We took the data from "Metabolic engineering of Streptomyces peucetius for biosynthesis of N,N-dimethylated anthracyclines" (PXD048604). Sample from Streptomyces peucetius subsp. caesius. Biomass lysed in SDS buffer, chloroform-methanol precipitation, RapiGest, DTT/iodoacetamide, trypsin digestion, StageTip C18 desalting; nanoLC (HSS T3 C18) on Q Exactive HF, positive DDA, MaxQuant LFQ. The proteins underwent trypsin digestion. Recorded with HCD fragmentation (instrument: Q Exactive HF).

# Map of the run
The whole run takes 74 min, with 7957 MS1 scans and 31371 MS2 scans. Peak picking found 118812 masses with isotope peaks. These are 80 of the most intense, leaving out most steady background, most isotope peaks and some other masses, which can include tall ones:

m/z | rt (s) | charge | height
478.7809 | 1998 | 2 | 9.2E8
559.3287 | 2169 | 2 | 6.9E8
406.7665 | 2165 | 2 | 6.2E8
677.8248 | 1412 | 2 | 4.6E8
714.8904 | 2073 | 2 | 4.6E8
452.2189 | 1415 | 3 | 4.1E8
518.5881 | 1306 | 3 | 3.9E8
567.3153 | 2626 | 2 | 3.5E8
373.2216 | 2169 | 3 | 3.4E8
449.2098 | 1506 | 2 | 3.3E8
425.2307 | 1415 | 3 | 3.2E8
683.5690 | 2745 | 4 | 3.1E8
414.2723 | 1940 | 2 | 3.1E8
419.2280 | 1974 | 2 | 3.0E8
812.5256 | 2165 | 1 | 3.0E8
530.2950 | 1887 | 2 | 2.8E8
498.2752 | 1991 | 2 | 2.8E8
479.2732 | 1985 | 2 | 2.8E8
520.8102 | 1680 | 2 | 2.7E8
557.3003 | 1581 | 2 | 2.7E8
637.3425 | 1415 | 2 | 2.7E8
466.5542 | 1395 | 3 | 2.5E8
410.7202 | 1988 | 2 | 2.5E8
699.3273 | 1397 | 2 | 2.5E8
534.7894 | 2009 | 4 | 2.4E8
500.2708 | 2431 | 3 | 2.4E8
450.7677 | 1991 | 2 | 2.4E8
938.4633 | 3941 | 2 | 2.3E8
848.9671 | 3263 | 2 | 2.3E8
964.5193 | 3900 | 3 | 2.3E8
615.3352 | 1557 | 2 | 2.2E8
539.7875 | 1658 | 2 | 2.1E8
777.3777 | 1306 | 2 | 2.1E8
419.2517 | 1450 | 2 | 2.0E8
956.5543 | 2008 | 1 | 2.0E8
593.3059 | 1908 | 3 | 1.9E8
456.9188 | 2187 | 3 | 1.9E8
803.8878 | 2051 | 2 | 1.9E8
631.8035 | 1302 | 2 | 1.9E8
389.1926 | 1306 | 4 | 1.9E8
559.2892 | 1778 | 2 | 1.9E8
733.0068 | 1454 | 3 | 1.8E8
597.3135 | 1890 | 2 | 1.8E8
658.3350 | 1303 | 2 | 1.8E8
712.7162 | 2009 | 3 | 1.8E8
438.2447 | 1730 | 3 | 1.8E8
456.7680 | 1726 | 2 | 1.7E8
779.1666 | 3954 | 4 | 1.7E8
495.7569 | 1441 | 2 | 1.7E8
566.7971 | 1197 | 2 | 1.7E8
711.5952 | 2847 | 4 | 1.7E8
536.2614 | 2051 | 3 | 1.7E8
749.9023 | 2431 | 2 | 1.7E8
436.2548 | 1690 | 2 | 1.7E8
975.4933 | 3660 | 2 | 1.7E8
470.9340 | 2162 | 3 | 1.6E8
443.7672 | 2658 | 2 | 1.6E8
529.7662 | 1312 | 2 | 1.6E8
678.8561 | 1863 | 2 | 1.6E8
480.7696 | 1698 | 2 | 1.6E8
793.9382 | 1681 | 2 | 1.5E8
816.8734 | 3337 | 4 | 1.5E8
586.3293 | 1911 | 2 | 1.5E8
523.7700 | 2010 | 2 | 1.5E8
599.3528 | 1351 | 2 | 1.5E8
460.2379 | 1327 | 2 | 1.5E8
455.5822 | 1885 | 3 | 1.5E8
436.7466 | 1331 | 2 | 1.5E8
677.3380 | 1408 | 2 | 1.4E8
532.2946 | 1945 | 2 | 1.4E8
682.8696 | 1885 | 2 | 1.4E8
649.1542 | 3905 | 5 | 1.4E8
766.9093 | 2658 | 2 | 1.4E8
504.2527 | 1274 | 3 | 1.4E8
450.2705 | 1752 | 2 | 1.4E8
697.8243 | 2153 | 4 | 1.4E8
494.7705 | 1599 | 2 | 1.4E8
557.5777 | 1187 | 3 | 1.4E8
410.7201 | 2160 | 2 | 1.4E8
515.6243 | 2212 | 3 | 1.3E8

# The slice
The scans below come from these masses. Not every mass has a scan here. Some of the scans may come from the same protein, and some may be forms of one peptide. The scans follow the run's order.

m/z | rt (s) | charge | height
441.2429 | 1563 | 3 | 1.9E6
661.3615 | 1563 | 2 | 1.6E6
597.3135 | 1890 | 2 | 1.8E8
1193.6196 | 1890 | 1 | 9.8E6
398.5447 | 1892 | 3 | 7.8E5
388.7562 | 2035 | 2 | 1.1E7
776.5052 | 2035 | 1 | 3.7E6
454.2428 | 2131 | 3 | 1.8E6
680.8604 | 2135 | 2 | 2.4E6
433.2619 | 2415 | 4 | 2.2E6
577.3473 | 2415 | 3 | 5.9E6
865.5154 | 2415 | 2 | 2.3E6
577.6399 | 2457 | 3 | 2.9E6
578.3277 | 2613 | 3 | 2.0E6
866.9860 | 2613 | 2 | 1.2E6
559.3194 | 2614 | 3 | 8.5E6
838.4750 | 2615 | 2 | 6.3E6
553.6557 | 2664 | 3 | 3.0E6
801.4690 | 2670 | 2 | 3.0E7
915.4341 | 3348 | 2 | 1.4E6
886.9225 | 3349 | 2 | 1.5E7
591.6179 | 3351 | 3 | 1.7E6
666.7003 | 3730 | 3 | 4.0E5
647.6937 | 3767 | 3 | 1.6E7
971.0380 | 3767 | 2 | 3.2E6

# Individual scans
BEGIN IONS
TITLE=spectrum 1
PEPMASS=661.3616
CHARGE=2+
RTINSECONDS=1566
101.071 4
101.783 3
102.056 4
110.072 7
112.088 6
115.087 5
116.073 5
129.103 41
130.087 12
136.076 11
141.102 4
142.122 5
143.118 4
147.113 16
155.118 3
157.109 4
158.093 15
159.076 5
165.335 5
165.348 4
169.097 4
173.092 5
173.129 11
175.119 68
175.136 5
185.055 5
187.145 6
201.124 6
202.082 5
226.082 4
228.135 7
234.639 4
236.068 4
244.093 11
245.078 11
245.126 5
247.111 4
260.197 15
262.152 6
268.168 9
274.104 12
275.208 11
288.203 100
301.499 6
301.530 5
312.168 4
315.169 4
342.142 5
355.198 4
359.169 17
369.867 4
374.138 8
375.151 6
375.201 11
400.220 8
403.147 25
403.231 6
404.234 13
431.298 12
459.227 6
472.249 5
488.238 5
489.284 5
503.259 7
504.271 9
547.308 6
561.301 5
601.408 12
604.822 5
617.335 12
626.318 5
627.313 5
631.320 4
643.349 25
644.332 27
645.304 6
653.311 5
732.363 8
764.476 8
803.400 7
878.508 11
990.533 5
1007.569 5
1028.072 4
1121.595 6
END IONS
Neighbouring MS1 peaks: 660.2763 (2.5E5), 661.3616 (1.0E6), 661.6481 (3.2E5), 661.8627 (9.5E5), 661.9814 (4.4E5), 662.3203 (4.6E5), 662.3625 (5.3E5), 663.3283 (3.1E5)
Top candidate: LSNENYGIGVKK
Confidence in the match: 99%
Source protein: Glutamate ABC transporter substrate-binding protein (OGH68_27325, A0ABY6ICR7)
Explained peaks: y1-H2O at 129.103; y1 at 147.113; y4 at 431.298; y6 at 601.408; y1-NH3 at 130.087; y8 at 878.508; imm Y at 136.076; a2 at 173.129; y2 at 275.208; y9++ at 504.271; y7 at 764.476; y10 at 1121.595; b2 at 201.124; y9-NH3 at 990.533; y9 at 1007.569; y10++ at 561.301; y11++ at 604.822; b3 at 315.169; imm E at 102.056

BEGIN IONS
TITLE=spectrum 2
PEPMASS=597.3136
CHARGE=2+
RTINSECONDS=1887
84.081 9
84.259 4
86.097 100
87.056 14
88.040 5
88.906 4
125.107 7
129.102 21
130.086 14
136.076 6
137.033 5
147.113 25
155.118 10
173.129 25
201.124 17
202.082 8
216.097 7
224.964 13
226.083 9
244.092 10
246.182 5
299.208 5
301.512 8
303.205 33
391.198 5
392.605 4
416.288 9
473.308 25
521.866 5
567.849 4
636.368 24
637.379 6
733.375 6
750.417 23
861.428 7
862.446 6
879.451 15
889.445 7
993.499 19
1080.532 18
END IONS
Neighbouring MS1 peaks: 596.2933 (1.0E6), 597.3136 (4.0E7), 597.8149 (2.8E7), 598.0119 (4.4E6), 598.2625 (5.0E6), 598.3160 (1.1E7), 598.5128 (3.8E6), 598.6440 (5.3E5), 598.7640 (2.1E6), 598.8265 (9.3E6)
Relative to scan 1, this peptide measures about 128.10 Da lighter. The peaks in common include that scan's b2 and y1. Moved by the same mass: that scan's y4 to 303.205 (y3 here), y6 to 473.308 (y5 here), y7 to 636.368 (y6 here), y8 to 750.417 (y7 here), y10 to 993.499 (y9 here).
Top candidate: LSNENYGIGVK
Confidence in the match: 99%
Source protein: Glutamate ABC transporter substrate-binding protein (OGH68_27325, A0ABY6ICR7)
Explained peaks: imm L/I at 86.097; y3 at 303.205; a2 at 173.129; y1 at 147.113; y5 at 473.308; y6 at 636.368; y7 at 750.417; y1-H2O at 129.102; y9 at 993.499; y10 at 1080.532; b2 at 201.124; y8 at 879.451; imm N at 87.056; y1-NH3 at 130.086; internal NE at 244.092; y4 at 416.288; internal NE-H2O at 226.083; imm K-NH3 at 84.081; internal SN at 202.082; internal NE-CO at 216.097; imm Y at 136.076; internal YGIG at 391.198; y2 at 246.182

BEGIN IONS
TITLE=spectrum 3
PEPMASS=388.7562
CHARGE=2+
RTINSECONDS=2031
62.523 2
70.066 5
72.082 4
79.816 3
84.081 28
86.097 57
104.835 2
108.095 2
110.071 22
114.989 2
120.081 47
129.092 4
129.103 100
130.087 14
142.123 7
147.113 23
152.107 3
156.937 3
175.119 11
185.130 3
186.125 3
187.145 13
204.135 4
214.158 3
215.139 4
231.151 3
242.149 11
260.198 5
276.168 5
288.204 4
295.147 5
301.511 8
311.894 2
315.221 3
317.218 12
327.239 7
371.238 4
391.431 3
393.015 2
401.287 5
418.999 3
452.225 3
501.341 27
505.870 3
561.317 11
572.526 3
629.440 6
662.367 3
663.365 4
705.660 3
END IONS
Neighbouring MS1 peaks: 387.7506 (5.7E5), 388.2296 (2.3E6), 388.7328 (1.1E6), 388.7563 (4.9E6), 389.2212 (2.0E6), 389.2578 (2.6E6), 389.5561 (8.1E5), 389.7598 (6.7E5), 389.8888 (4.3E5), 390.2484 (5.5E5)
Top candidate: FKLAGLK
Confidence in the match: 95%
Source protein: Glutamate ABC transporter substrate-binding protein (OGH68_27325, A0ABY6ICR7)
Explained peaks: y1-H2O at 129.103; imm L/I at 86.097; imm F at 120.081; imm K-NH3 at 84.081; y5 at 501.341; y1 at 147.113; y1-NH3 at 130.087; y3 at 317.218; internal LAG at 242.149; y6 at 629.440; b2 at 276.168; y2 at 260.198; y6++ at 315.221

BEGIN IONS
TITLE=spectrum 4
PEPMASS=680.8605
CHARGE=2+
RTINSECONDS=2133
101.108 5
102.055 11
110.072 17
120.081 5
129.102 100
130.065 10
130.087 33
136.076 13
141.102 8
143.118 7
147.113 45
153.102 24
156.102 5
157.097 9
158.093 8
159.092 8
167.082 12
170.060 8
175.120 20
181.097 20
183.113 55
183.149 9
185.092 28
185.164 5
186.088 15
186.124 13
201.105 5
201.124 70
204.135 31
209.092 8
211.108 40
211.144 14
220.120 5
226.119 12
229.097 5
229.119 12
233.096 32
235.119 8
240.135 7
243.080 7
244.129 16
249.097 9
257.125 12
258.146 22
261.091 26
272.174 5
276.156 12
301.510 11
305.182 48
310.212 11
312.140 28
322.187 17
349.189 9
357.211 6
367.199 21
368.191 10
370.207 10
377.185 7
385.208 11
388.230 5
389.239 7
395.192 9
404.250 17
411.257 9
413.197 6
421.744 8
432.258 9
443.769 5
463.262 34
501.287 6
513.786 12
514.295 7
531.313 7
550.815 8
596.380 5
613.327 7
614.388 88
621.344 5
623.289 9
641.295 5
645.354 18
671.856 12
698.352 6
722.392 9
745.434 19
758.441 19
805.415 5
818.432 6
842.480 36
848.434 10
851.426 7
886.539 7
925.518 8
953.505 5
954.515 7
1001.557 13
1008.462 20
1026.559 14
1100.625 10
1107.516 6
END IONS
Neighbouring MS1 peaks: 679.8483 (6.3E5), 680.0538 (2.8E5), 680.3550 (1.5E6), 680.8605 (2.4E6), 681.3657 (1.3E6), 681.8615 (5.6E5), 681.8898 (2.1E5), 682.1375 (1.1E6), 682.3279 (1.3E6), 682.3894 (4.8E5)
Top candidate: EMVDKINAALEK
Confidence in the match: 99%
Source protein: Glutamate ABC transporter substrate-binding protein (OGH68_27325, A0ABY6ICR7)
Explained peaks: y1-H2O at 129.102; y1 at 147.113; y1-NH3 at 130.087; a2 at 233.096; b2 at 261.091; y2-H2O at 258.146; y7 at 758.441; y6 at 645.354; y9 at 1001.557; internal NAA at 257.125; y2 at 276.156; prec-H2O++ at 671.856; internal AALE at 385.208; a1 at 102.055; internal INAA at 370.207; y10 at 1100.625; y10++ at 550.815; y5-NH3 at 514.295; y5 at 531.313; y8 at 886.539; b2-H2O at 243.080; y3 at 389.239; internal DKI at 357.211; b6-H2O at 698.352; y9++ at 501.287; y8++ at 443.769; imm K at 101.108

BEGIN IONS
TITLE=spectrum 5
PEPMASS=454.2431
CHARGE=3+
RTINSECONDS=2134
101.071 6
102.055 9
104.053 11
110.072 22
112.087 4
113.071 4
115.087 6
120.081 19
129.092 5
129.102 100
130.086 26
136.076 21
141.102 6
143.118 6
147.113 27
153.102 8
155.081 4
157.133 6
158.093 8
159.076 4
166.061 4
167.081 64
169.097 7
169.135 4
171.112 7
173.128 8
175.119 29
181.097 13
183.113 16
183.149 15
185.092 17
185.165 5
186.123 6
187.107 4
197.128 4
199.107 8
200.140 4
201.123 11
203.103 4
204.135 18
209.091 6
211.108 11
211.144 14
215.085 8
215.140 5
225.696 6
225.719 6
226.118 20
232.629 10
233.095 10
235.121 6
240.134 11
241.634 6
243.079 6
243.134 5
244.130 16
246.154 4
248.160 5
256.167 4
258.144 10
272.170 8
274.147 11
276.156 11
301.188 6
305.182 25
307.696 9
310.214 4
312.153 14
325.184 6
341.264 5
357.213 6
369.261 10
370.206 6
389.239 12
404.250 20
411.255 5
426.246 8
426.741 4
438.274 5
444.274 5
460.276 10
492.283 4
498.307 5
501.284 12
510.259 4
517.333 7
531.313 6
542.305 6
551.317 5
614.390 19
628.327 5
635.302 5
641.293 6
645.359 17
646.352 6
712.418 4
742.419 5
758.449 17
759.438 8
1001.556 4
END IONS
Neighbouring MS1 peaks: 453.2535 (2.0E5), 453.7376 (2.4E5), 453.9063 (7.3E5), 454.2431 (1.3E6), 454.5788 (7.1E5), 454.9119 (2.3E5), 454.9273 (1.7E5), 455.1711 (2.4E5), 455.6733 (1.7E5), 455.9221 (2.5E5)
The same neutral mass as scan 4, at another charge and at about the same time. The peaks in common include that scan's y1, y2, y3, y5, y6, y7, y9 and y9++.
Top candidate: EMVDKINAALEK
Confidence in the match: 99%
Source protein: Glutamate ABC transporter substrate-binding protein (OGH68_27325, A0ABY6ICR7)
Explained peaks: y1-H2O at 129.102; y1 at 147.113; y1-NH3 at 130.086; y6 at 645.359; y7 at 758.449; y9++ at 501.284; y3 at 389.239; imm M at 104.053; y2 at 276.156; y4 at 460.276; a2 at 233.095; y2-H2O at 258.144; a1 at 102.055; y5 at 531.313; y10-NH3++ at 542.305; b2-H2O at 243.079; y6-NH3 at 628.327; y9 at 1001.556; y9-H2O++ at 492.283

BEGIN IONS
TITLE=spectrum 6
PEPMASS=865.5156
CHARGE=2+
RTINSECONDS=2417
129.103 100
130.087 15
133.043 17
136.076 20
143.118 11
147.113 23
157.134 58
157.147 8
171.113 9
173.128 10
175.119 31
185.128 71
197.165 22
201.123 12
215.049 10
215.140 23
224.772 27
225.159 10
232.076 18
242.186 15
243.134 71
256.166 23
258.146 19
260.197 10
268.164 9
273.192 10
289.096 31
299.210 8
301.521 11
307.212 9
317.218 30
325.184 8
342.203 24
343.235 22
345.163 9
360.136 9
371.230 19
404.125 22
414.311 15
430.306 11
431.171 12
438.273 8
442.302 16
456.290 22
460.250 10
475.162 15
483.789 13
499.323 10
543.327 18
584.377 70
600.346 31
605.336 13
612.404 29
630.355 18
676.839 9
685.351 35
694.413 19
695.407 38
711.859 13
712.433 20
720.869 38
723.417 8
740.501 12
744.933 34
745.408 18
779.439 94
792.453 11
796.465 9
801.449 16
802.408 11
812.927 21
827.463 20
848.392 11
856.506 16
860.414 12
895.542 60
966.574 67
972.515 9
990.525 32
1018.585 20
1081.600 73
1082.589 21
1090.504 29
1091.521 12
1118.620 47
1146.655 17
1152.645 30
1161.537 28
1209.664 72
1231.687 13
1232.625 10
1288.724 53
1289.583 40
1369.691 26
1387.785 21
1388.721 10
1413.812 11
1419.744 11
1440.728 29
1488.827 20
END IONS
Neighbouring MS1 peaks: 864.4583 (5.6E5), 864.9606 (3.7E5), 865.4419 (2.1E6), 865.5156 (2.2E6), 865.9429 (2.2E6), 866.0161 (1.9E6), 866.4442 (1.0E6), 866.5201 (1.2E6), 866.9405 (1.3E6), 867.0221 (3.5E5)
Top candidate: KITVGIKYDQPGLGLK
Confidence in the match: 99%
Source protein: Glutamate ABC transporter substrate-binding protein (OGH68_27325, A0ABY6ICR7)
Explained peaks: y1-H2O at 129.103; y6 at 584.377; y12 at 1288.724; y10 at 1118.620; y7-NH3 at 695.407; y14++ at 744.933; y9 at 990.525; y3 at 317.218; b6 at 612.404; y1 at 147.113; b3 at 343.235; y13 at 1387.785; b9 at 1018.585; y14 at 1488.827; imm Y at 136.076; y8 at 827.463; y7 at 712.433; internal ITVG at 371.230; internal TVG at 258.146; b10 at 1146.655; b4 at 442.302; prec-H2O++ at 856.506; y1-NH3 at 130.087; b2 at 242.186; b7 at 740.501; b13 at 1413.812; b15++ at 792.453; y4 at 430.306; b5 at 499.323; y2 at 260.197; b2-NH3 at 225.159; y9-H2O at 972.515; internal PGL at 268.164; internal PGLG at 325.184; y3-H2O at 299.210; internal PGLGL at 438.273
Another precursor seems to contribute: IEVVGAATEDDAVEVGR (2+, m/z 865.44): y1 at 175.119; b2 at 243.134; b3 at 342.203; y4 at 460.250; y6 at 630.355; y8 at 860.414; y10 at 1090.504; y11 at 1161.537

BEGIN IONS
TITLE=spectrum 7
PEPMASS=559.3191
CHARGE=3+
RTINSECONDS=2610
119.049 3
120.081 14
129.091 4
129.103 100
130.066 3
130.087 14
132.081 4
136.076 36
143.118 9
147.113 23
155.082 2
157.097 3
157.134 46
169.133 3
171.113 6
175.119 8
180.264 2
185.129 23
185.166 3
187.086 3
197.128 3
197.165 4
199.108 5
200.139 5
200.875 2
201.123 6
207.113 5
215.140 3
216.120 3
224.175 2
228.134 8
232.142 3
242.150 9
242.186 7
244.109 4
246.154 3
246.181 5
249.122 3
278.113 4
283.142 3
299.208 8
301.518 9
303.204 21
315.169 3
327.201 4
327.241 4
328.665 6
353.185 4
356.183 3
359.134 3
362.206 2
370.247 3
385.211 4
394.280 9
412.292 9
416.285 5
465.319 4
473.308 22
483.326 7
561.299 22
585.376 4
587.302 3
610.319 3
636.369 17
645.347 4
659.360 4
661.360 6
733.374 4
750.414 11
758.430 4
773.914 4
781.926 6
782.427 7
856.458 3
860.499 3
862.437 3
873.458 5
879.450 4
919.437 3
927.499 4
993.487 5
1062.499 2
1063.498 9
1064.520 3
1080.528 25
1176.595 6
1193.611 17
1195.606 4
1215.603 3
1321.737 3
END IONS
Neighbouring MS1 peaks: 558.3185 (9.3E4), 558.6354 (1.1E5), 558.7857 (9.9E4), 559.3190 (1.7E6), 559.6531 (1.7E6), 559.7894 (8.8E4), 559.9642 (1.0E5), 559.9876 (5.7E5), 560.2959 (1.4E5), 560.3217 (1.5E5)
Against scan 2, this peptide measures about 482.32 Da heavier. The peaks in common include that scan's y3, y4, y5, y6, y7, y8, y9 and y10.
Top candidate: LAGLKLSNENYGIGVK
Confidence in the match: 99%
Source protein: Glutamate ABC transporter substrate-binding protein (OGH68_27325, A0ABY6ICR7)
Explained peaks: y1-H2O at 129.103; a2 at 157.134; imm Y at 136.076; y10 at 1080.528; y1 at 147.113; b2 at 185.129; y5 at 473.308; y3 at 303.204; y6 at 636.369; y11 at 1193.611; y1-NH3 at 130.087; y7 at 750.414; internal GLKL at 412.292; y10-NH3 at 1063.498; b3 at 242.150; internal GL-CO at 143.118; internal GIG at 228.134; internal GLK at 299.208; internal LK at 242.186; b5 at 483.326; y15++ isotope at 782.427; y11-NH3 at 1176.595; internal LS at 201.123; y12++ at 661.360; y15++ at 781.926; internal GL at 171.113; y4 at 416.285; y9 at 993.487; y2 at 246.181; internal NY at 278.113; b5-H2O at 465.319; y8 at 879.450; internal GIGV at 327.201; y7-NH3 at 733.374; internal AGLK at 370.247; internal GV at 157.097; y8-NH3 at 862.437

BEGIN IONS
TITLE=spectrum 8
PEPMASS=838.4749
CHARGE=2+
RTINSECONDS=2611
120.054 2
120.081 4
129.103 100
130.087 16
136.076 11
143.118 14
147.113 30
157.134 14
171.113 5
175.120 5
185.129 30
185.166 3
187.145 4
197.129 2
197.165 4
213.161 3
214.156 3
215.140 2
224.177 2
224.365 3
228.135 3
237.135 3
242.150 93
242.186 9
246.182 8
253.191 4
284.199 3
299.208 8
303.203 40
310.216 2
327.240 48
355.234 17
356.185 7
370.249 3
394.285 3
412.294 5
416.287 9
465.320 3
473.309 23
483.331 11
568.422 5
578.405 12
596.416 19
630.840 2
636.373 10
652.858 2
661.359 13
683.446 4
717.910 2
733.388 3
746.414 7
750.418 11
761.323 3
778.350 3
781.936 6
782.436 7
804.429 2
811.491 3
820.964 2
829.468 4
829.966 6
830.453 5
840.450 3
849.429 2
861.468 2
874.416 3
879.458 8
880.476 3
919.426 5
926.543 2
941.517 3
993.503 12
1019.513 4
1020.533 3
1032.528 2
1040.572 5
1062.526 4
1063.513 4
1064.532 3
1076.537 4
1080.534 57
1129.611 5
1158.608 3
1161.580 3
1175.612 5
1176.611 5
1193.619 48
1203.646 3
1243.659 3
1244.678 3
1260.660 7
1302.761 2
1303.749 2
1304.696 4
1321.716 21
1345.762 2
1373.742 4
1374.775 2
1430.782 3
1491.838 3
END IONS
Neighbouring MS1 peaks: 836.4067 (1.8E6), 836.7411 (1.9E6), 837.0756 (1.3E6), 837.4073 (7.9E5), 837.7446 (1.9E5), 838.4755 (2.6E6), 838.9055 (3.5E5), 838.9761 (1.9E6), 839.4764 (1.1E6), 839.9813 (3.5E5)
Same neutral mass as scan 7, at another charge and at about the same time. Recurring here: that scan's y6, y7, y8, y9, y10, y11, y12++ and y15++.
Top candidate: LAGLKLSNENYGIGVK
Confidence in the match: 99%
Source protein: Glutamate ABC transporter substrate-binding protein (OGH68_27325, A0ABY6ICR7)
Explained peaks: y1-H2O at 129.103; b3 at 242.150; y10 at 1080.534; y11 at 1193.619; a4 at 327.240; y3 at 303.203; y1 at 147.113; b2 at 185.129; y5 at 473.309; y12 at 1321.716; b6 at 596.416; b4 at 355.234; y1-NH3 at 130.087; a2 at 157.134; internal GL-CO at 143.118; y12++ at 661.359; y9 at 993.503; b6-H2O at 578.405; y7 at 750.418; b5 at 483.331; imm Y at 136.076; y6 at 636.373; internal LK at 242.186; y4 at 416.287; y8 at 879.458; internal GLK at 299.208; y2 at 246.182; b12 at 1260.660; y14++ at 746.414; y15++ isotope at 782.436; prec-NH3++ at 829.966; y15++ at 781.936; a6 at 568.422; y11-H2O isotope at 1176.611; y11-H2O at 1175.612; b10 at 1040.572; internal GLKL at 412.294; internal GL at 171.113; b7 at 683.446; y10-NH3 at 1063.513; y12-NH3 at 1304.696; prec-H2O++ at 829.468; b13 at 1373.742; y10-H2O at 1062.526; a3 at 214.156; internal GIG at 228.135; b5-H2O at 465.320; y7-NH3 at 733.388; b11 at 1203.646; internal AGLK at 370.249; y13++ at 717.910; b12++ at 630.840

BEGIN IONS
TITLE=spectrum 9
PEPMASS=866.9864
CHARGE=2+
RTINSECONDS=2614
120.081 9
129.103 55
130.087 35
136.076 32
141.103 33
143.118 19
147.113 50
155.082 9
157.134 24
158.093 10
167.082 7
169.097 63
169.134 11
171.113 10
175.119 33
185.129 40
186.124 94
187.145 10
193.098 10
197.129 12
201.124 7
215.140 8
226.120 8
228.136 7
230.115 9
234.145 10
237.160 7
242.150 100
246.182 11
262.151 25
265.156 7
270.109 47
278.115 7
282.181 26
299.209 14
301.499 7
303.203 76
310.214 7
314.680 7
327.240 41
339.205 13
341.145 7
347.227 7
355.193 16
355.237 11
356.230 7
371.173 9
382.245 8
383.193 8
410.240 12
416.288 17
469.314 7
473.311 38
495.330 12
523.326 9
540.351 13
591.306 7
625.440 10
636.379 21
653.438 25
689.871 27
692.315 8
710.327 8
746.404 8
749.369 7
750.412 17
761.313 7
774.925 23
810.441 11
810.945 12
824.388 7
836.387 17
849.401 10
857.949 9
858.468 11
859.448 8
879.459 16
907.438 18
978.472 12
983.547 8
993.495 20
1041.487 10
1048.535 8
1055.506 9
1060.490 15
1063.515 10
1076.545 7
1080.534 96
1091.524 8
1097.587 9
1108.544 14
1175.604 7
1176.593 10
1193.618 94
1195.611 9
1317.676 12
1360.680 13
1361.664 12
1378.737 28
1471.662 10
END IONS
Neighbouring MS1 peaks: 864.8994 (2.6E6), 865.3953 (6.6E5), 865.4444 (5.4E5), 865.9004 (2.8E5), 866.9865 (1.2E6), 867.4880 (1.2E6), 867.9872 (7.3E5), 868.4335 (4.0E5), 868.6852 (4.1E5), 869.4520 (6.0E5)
Compared with scan 7, this peptide measures about 57.02 Da heavier. Shared peaks include that scan's y4, y5, y6, y7, y8, y9, y10 and y11. Shifted by that mass, divided by the ion's charge: that scan's b5 to 540.351, y12++ to 689.871, y15++ to 810.441.
Top candidate: LAGLK(cam)LSNENYGIGVK
Confidence in the match: 90%
Source protein: Glutamate ABC transporter substrate-binding protein (OGH68_27325, A0ABY6ICR7)
Explained peaks: b3 at 242.150; y10 at 1080.534; y11 at 1193.618; y3 at 303.203; y1-H2O at 129.103; y1 at 147.113; a4 at 327.240; b2 at 185.129; y5 at 473.311; y1-NH3 at 130.087; imm Y at 136.076; y12 at 1378.737; y12++ at 689.871; b6 at 653.438; a2 at 157.134; y14++ at 774.925; y6 at 636.379; y9 at 993.495; internal GL-CO at 143.118; y7 at 750.412; y4 at 416.288; y8 at 879.459; internal LK(cam) at 299.209; b5 at 540.351; y15++ isotope at 810.945; b12 at 1317.676; y2 at 246.182; b4 at 355.237; prec-NH3++ at 858.468; y15++ at 810.441; y11-NH3 at 1176.593; internal GL at 171.113; a6 at 625.440; y10-NH3 at 1063.515; b5-NH3 at 523.326; b10 at 1097.587; y13++ at 746.404; b9 at 983.547; internal NY at 278.115; internal GIG at 228.136; internal GLK(cam)L at 469.314; internal GLK(cam) at 356.230; y11-H2O at 1175.604; internal LS at 201.124

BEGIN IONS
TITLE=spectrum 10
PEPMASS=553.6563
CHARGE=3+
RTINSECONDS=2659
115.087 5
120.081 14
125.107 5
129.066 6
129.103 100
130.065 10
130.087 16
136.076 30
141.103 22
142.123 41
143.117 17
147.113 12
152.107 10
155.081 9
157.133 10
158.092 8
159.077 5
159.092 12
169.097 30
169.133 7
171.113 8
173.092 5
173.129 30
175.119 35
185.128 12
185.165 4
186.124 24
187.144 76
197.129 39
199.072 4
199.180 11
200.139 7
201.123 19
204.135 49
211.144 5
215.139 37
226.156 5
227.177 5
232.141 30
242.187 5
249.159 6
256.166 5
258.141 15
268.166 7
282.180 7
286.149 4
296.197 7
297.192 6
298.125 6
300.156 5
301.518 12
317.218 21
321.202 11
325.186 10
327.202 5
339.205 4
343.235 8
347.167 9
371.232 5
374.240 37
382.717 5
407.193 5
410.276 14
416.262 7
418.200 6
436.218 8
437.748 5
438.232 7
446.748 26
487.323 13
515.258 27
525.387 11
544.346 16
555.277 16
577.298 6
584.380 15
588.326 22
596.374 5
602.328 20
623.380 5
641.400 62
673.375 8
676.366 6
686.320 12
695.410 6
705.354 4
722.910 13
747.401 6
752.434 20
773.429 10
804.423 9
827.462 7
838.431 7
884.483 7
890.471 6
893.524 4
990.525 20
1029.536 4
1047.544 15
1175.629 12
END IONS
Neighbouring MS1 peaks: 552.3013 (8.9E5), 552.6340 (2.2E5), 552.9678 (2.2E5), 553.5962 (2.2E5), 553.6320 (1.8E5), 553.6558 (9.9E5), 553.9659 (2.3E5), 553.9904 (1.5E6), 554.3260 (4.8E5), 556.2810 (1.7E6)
Top candidate: no reliable match

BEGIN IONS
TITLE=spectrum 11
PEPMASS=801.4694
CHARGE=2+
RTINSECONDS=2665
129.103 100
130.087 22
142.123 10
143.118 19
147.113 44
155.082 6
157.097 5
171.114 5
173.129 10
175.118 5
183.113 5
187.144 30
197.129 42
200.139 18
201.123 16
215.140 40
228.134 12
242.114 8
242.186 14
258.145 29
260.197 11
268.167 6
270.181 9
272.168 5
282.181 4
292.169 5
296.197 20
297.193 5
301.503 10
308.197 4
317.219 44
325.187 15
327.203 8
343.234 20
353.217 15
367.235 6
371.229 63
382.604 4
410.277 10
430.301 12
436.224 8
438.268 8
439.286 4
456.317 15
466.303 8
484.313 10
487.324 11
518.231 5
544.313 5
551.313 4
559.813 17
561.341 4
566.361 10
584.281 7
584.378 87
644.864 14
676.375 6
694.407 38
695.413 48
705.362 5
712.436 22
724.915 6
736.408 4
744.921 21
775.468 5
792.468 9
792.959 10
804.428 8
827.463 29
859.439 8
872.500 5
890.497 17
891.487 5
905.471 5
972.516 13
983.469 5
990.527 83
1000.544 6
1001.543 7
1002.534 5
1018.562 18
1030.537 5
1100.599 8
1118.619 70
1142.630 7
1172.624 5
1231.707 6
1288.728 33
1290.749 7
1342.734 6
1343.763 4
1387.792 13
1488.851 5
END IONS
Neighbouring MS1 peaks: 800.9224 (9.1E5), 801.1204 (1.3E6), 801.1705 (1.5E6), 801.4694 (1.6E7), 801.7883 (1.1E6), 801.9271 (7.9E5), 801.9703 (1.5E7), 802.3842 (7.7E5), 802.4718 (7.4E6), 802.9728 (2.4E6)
Against scan 6, this peptide measures about 128.09 Da lighter. Recurring here: scan 6's y7, y8, y9, y10, y12, y13, y14 and y14++. Shifted by that mass: scan 6's b3 to 215.140 (b2 here), b5 to 371.229 (b4 here), b6 to 484.313 (b5 here), b9 to 890.497 (b8 here), b10 to 1018.562 (b9 here).
Top candidate: ITVGIKYDQPGLGLK
Confidence in the match: 99%
Source protein: Glutamate ABC transporter substrate-binding protein (OGH68_27325, A0ABY6ICR7)
Explained peaks: y1-H2O at 129.103; y6 at 584.378; y9 at 990.527; y10 at 1118.619; b4 at 371.229; y7-NH3 at 695.413; y1 at 147.113; y3 at 317.219; b2-H2O at 197.129; b2 at 215.140; y13++ at 694.407; y12 at 1288.728; a2 at 187.144; y8 at 827.463; internal TVG at 258.145; y7 at 712.436; y1-NH3 at 130.087; y14++ at 744.921; a4 at 343.234; b3-H2O at 296.197; internal GI-CO at 143.118; b9 at 1018.562; y10++ at 559.813; b8 at 890.497; internal TV at 201.123; b4-H2O at 353.217; internal PGLG at 325.187; a5 at 456.317; y2-H2O at 242.186; y12++ at 644.864; y9-H2O at 972.516; y13 at 1387.792; y4 at 430.301; internal GLG at 228.134; y2 at 260.197; y5 at 487.324; b5 at 484.313; prec-NH3++ at 792.959; internal TV-CO at 173.129; internal VGI at 270.181; prec-H2O++ at 792.468; y10-H2O at 1100.599; b5-H2O at 466.303; internal PGLGL at 438.268; b9-NH3 at 1001.543; y11 at 1231.707; internal PG at 155.082; internal PGL at 268.167; b13 at 1342.734; b9-H2O at 1000.544; internal GI at 171.114; y14 at 1488.851; internal TV-H2O at 183.113; b11 at 1172.624; b7 at 775.468; internal VG at 157.097; y14-NH3++ at 736.408

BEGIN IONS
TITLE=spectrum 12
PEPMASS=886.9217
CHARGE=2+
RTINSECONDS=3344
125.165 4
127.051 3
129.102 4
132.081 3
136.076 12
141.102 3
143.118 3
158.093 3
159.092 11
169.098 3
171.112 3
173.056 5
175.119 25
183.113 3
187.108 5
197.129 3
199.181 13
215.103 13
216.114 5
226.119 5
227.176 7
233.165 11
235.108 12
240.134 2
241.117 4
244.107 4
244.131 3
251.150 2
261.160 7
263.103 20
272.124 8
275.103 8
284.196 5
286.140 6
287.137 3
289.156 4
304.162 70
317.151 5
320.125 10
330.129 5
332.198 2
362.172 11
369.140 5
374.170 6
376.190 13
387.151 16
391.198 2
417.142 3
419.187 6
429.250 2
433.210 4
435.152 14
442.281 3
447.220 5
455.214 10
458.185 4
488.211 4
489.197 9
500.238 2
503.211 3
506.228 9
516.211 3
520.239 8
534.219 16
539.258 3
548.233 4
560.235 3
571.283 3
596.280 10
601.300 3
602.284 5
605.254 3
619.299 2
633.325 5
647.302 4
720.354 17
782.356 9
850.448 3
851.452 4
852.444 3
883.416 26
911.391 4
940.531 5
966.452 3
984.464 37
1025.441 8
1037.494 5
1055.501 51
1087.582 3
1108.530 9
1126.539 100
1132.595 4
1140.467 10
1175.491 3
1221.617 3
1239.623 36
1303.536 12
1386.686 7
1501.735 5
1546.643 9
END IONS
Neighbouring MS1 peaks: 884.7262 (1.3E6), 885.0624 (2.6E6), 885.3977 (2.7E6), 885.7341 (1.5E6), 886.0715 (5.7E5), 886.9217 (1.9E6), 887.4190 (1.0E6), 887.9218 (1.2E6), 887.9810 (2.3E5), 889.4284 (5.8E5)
Top candidate: GDVDFIAATYSITDER
Confidence in the match: 99%
Source protein: Glutamate ABC transporter substrate-binding protein (OGH68_27325, A0ABY6ICR7)
Explained peaks: y10 at 1126.539; y2 at 304.162; y9 at 1055.501; y8 at 984.464; y11 at 1239.623; y7 at 883.416; y1 at 175.119; internal DF at 263.103; y6 at 720.354; b4 at 387.151; b5 at 534.219; internal DV at 215.103; internal DFI at 376.190; internal DF-CO at 235.108; imm Y at 136.076; internal FI-CO at 233.165; internal VDF at 362.172; y10-H2O at 1108.530; a5 at 506.228; y4 at 520.239; b3 at 272.124; y12 at 1386.686; internal FI at 261.160; y3 at 419.187; y5 at 633.325; y9-H2O at 1037.494; b2 at 173.056; b4-H2O at 369.140; internal DVD at 330.129; internal DV-CO at 187.108; b6 at 647.302; y11-H2O at 1221.617; y4-NH3 at 503.211; y2-NH3 at 287.137; y1-NH3 at 158.093; b5-H2O at 516.211; y8-H2O at 966.452; a3 at 244.131; internal FIA at 332.198
Another precursor seems to contribute: ILGWYDNEWGYSNR (2+, m/z 886.91): b2 at 227.176; b3 at 284.196; y4 at 539.258; y5 at 596.280; y6 at 782.356; y8 at 1025.441; y9 at 1140.467; y10 at 1303.536; y12 at 1546.643

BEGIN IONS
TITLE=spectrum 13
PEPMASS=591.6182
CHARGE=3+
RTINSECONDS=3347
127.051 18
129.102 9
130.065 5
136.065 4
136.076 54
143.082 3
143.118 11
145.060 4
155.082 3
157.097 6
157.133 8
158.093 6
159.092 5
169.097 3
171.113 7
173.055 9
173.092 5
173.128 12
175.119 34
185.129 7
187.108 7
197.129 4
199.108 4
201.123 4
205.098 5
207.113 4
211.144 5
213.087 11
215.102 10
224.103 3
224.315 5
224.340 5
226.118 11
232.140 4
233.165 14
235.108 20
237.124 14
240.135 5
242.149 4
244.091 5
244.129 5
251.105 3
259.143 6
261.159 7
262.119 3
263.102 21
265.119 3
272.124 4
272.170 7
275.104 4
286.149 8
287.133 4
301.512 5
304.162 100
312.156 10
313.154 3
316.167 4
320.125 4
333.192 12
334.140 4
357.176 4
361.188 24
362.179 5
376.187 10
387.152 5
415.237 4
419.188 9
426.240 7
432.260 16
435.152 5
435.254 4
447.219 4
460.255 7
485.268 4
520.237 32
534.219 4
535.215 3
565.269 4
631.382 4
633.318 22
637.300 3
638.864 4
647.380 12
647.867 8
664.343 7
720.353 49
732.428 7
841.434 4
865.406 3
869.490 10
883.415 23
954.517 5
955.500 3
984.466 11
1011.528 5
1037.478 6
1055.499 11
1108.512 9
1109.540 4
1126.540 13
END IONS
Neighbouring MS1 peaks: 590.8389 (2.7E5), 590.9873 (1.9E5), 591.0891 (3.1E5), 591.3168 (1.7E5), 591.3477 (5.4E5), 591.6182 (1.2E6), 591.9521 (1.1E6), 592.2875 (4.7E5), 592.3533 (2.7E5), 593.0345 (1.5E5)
Same neutral mass as scan 12, in a different charge state and at about the same time. Recurring here: that scan's y3, y4, y5, y6, y7, y8, y9 and y10.
Top candidate: GDVDFIAATYSITDER
Confidence in the match: 99%
Source protein: Glutamate ABC transporter substrate-binding protein (OGH68_27325, A0ABY6ICR7)
Explained peaks: y2 at 304.162; imm Y at 136.076; y6 at 720.353; y1 at 175.119; y4 at 520.237; y7 at 883.415; y5 at 633.318; internal DF at 263.102; internal DF-CO at 235.108; internal FI-CO at 233.165; internal TY-CO at 237.124; y10 at 1126.540; internal SI-CO at 173.128; y9 at 1055.499; y8 at 984.466; internal DV at 215.102; internal DFI at 376.187; y3 at 419.188; b2 at 173.055; internal IA-CO at 157.133; y2-H2O at 286.149; internal DV-CO at 187.108; internal FI at 261.159; internal IA at 185.129; y1-NH3 at 158.093; a3 at 244.129; b4 at 387.152; internal AT at 173.092; y2-NH3 at 287.133; b3 at 272.124; b5 at 534.219; a2 at 145.060; internal SI at 201.123; internal YS at 251.105; y7-H2O at 865.406; internal TY at 265.119; internal AT-H2O at 155.082; internal AA at 143.082

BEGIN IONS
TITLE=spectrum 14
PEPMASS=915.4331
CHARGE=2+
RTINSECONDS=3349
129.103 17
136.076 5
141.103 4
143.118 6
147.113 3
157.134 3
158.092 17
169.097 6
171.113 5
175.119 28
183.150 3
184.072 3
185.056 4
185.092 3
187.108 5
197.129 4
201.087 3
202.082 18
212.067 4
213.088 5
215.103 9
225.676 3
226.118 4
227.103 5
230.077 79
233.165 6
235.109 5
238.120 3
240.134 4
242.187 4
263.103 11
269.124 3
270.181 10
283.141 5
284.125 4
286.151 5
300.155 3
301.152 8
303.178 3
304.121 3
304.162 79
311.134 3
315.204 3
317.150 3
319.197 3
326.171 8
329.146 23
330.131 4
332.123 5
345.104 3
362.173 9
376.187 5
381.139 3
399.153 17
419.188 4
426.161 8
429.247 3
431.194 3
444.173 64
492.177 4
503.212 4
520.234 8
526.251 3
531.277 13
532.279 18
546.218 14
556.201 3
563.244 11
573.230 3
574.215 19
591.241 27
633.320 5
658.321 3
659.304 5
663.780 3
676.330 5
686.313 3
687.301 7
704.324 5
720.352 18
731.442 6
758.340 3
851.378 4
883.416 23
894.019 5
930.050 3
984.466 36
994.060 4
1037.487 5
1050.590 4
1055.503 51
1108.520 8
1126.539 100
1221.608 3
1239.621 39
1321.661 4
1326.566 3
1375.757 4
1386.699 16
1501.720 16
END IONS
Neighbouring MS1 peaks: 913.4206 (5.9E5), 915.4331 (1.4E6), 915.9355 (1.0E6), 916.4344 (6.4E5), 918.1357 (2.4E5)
Top candidate: GD(cam)VDFIAATYSITDER
Confidence in the match: 40%
Other possibilities: (cam)-GDVDFIAATYSITDER (25%); none of these (35%)
The site of the modification is ambiguous.
Source protein: Glutamate ABC transporter substrate-binding protein (OGH68_27325, A0ABY6ICR7), if the peptide is right
Explained peaks, assuming the first: y10 at 1126.539; y2 at 304.162; b2 at 230.077; b4 at 444.173; y9 at 1055.503; y11 at 1239.621; y8 at 984.466; y1 at 175.119; b5 at 591.241; b3 at 329.146; y7 at 883.416; y6 at 720.352; a2 at 202.082; y1-NH3 at 158.092; y13 at 1501.720; y12 at 1386.699; internal DF at 263.103; a5 at 563.244; internal VDF at 362.173; internal VD at 215.103; y10-H2O at 1108.520; y4 at 520.234; a3 at 301.152; b4-H2O at 426.161; internal DFI at 376.187; internal VD-CO at 187.108; imm Y at 136.076; a6 at 676.330; y9-H2O at 1037.487; b6 at 704.324; internal DF-CO at 235.109; y2-H2O at 286.151; y5 at 633.320; b2-H2O at 212.067; y4-NH3 at 503.212; y3 at 419.188; b3-H2O at 311.134; b6-H2O at 686.313; y11-H2O at 1221.608; b5-H2O at 573.230

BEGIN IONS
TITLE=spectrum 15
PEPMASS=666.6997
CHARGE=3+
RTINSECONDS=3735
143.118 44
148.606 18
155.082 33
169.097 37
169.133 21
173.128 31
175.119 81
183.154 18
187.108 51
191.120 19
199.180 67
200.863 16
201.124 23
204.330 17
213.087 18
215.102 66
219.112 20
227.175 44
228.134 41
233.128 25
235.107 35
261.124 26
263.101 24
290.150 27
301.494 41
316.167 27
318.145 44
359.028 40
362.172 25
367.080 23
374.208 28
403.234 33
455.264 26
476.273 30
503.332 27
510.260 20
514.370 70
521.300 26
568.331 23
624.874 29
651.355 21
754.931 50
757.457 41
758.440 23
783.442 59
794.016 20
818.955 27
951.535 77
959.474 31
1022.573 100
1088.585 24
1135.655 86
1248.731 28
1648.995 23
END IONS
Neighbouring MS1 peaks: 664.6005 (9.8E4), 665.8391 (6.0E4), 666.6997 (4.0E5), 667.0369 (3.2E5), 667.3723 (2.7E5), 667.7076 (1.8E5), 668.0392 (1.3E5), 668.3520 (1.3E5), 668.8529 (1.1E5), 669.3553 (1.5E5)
Top candidate: VDFAGPYLLAH(cam)QDLLIR
Confidence in the match: 90%
Source protein: Glutamate ABC transporter substrate-binding protein (OGH68_27325, A0ABY6ICR7)
Explained peaks: y8 at 1022.573; y9 at 1135.655; y1 at 175.119; y7 at 951.535; y4 at 514.370; internal LL-CO at 199.180; b2 at 215.102; y13++ at 783.442; a2 at 187.108; y12++ at 754.931; internal GPY at 318.145; internal LL at 227.175; y6 at 757.457; internal DF-CO at 235.107; internal GP at 155.082; y7++ at 476.273; y10++ at 624.874; y10 at 1248.731; internal PYL at 374.208; y14++ at 818.955; internal PY at 261.124; internal PY-CO at 233.128; b3 at 362.172; internal DF at 263.101; y9++ at 568.331; internal FA at 219.112; internal FA-CO at 191.120

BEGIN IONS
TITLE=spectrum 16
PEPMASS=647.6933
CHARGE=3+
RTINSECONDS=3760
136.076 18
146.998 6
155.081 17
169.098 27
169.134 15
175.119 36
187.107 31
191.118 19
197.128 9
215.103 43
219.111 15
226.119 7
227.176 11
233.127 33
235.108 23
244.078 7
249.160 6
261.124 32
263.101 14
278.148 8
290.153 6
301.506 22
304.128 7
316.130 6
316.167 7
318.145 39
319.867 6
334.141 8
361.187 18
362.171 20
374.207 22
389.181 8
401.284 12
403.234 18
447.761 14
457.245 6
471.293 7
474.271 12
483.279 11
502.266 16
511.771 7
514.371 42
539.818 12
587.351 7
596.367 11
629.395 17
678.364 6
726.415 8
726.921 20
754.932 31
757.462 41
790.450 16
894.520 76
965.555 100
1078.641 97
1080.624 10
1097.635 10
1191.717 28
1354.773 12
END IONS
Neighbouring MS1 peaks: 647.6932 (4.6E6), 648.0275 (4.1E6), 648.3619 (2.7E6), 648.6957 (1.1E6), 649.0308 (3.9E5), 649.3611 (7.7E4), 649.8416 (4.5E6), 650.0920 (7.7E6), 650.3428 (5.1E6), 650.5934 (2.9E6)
Against scan 15, this peptide measures about 57.02 Da lighter. Recurring here: scan 15's b2, b3, y1, y4 and y6. Shifted by that mass, divided by the ion's charge: scan 15's y7 to 894.520, y7++ to 447.761, y8 to 965.555, y9 to 1078.641, y9++ to 539.818.
Top candidate: VDFAGPYLLAHQDLLIR
Confidence in the match: 99%
Source protein: Glutamate ABC transporter substrate-binding protein (OGH68_27325, A0ABY6ICR7)
Explained peaks: y8 at 965.555; y9 at 1078.641; y7 at 894.520; b2 at 215.103; y4 at 514.371; y6 at 757.462; internal GPY at 318.145; y1 at 175.119; internal PY-CO at 233.127; internal PY at 261.124; y13++ at 754.932; a2 at 187.107; y10 at 1191.717; internal DF-CO at 235.108; internal PYL at 374.207; b3 at 362.171; internal FA-CO at 191.118; imm Y at 136.076; y5 at 629.395; internal GP at 155.081; y14++ at 790.450; internal FA at 219.111; y7++ at 447.761; internal DF at 263.101; y3 at 401.284; y9++ at 539.818; y8-H2O++ at 474.271; y11 at 1354.773; y8++ at 483.279; y10++ at 596.367; internal LL at 227.176; y12++ at 726.415; internal DFA at 334.141; internal AGPY at 389.181; internal AGP at 226.119; y10-H2O++ at 587.351

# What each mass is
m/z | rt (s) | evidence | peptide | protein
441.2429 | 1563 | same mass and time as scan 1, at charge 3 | LSNENYGIGVKK | Glutamate ABC transporter substrate-binding protein (A0ABY6ICR7)
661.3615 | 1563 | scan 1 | LSNENYGIGVKK | Glutamate ABC transporter substrate-binding protein (A0ABY6ICR7)
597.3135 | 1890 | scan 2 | LSNENYGIGVK | Glutamate ABC transporter substrate-binding protein (A0ABY6ICR7)
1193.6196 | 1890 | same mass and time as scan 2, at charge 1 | LSNENYGIGVK | Glutamate ABC transporter substrate-binding protein (A0ABY6ICR7)
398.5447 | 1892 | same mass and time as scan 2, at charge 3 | LSNENYGIGVK | Glutamate ABC transporter substrate-binding protein (A0ABY6ICR7)
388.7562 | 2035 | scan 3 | FKLAGLK | Glutamate ABC transporter substrate-binding protein (A0ABY6ICR7)
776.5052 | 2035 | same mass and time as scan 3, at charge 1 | FKLAGLK | Glutamate ABC transporter substrate-binding protein (A0ABY6ICR7)
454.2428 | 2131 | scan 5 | EMVDKINAALEK | Glutamate ABC transporter substrate-binding protein (A0ABY6ICR7)
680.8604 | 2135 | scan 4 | EMVDKINAALEK | Glutamate ABC transporter substrate-binding protein (A0ABY6ICR7)
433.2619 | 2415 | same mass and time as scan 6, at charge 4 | KITVGIKYDQPGLGLK | Glutamate ABC transporter substrate-binding protein (A0ABY6ICR7)
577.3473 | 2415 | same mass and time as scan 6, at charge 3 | KITVGIKYDQPGLGLK | Glutamate ABC transporter substrate-binding protein (A0ABY6ICR7)
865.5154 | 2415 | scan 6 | KITVGIKYDQPGLGLK | Glutamate ABC transporter substrate-binding protein (A0ABY6ICR7)
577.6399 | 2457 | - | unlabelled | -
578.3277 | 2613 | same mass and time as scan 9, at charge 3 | LAGLK(cam)LSNENYGIGVK | Glutamate ABC transporter substrate-binding protein (A0ABY6ICR7)
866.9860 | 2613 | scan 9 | LAGLK(cam)LSNENYGIGVK | Glutamate ABC transporter substrate-binding protein (A0ABY6ICR7)
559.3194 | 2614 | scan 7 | LAGLKLSNENYGIGVK | Glutamate ABC transporter substrate-binding protein (A0ABY6ICR7)
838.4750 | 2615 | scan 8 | LAGLKLSNENYGIGVK | Glutamate ABC transporter substrate-binding protein (A0ABY6ICR7)
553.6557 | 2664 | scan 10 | unlabelled | -
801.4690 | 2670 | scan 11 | ITVGIKYDQPGLGLK | Glutamate ABC transporter substrate-binding protein (A0ABY6ICR7)
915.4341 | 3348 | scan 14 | GD(cam)VDFIAATYSITDER (only a guess) | Glutamate ABC transporter substrate-binding protein (A0ABY6ICR7), if the peptide is right
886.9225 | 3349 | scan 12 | GDVDFIAATYSITDER | Glutamate ABC transporter substrate-binding protein (A0ABY6ICR7)
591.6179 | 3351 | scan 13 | GDVDFIAATYSITDER | Glutamate ABC transporter substrate-binding protein (A0ABY6ICR7)
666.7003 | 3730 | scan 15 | VDFAGPYLLAH(cam)QDLLIR | Glutamate ABC transporter substrate-binding protein (A0ABY6ICR7)
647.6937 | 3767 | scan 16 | VDFAGPYLLAHQDLLIR | Glutamate ABC transporter substrate-binding protein (A0ABY6ICR7)
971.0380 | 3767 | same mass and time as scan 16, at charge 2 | VDFAGPYLLAHQDLLIR | Glutamate ABC transporter substrate-binding protein (A0ABY6ICR7)

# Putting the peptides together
- Scans 1, 2, 3, 4, 5, 6, 7, 8, 9, 11, 12, 13, 15 and 16: 9 peptides of Glutamate ABC transporter substrate-binding protein (OGH68_27325, A0ABY6ICR7). These scans cover residues 40-55, 100-115, 119-135, 214-232 and 236-247 of its 280 residues. Scan 14 may belong here too.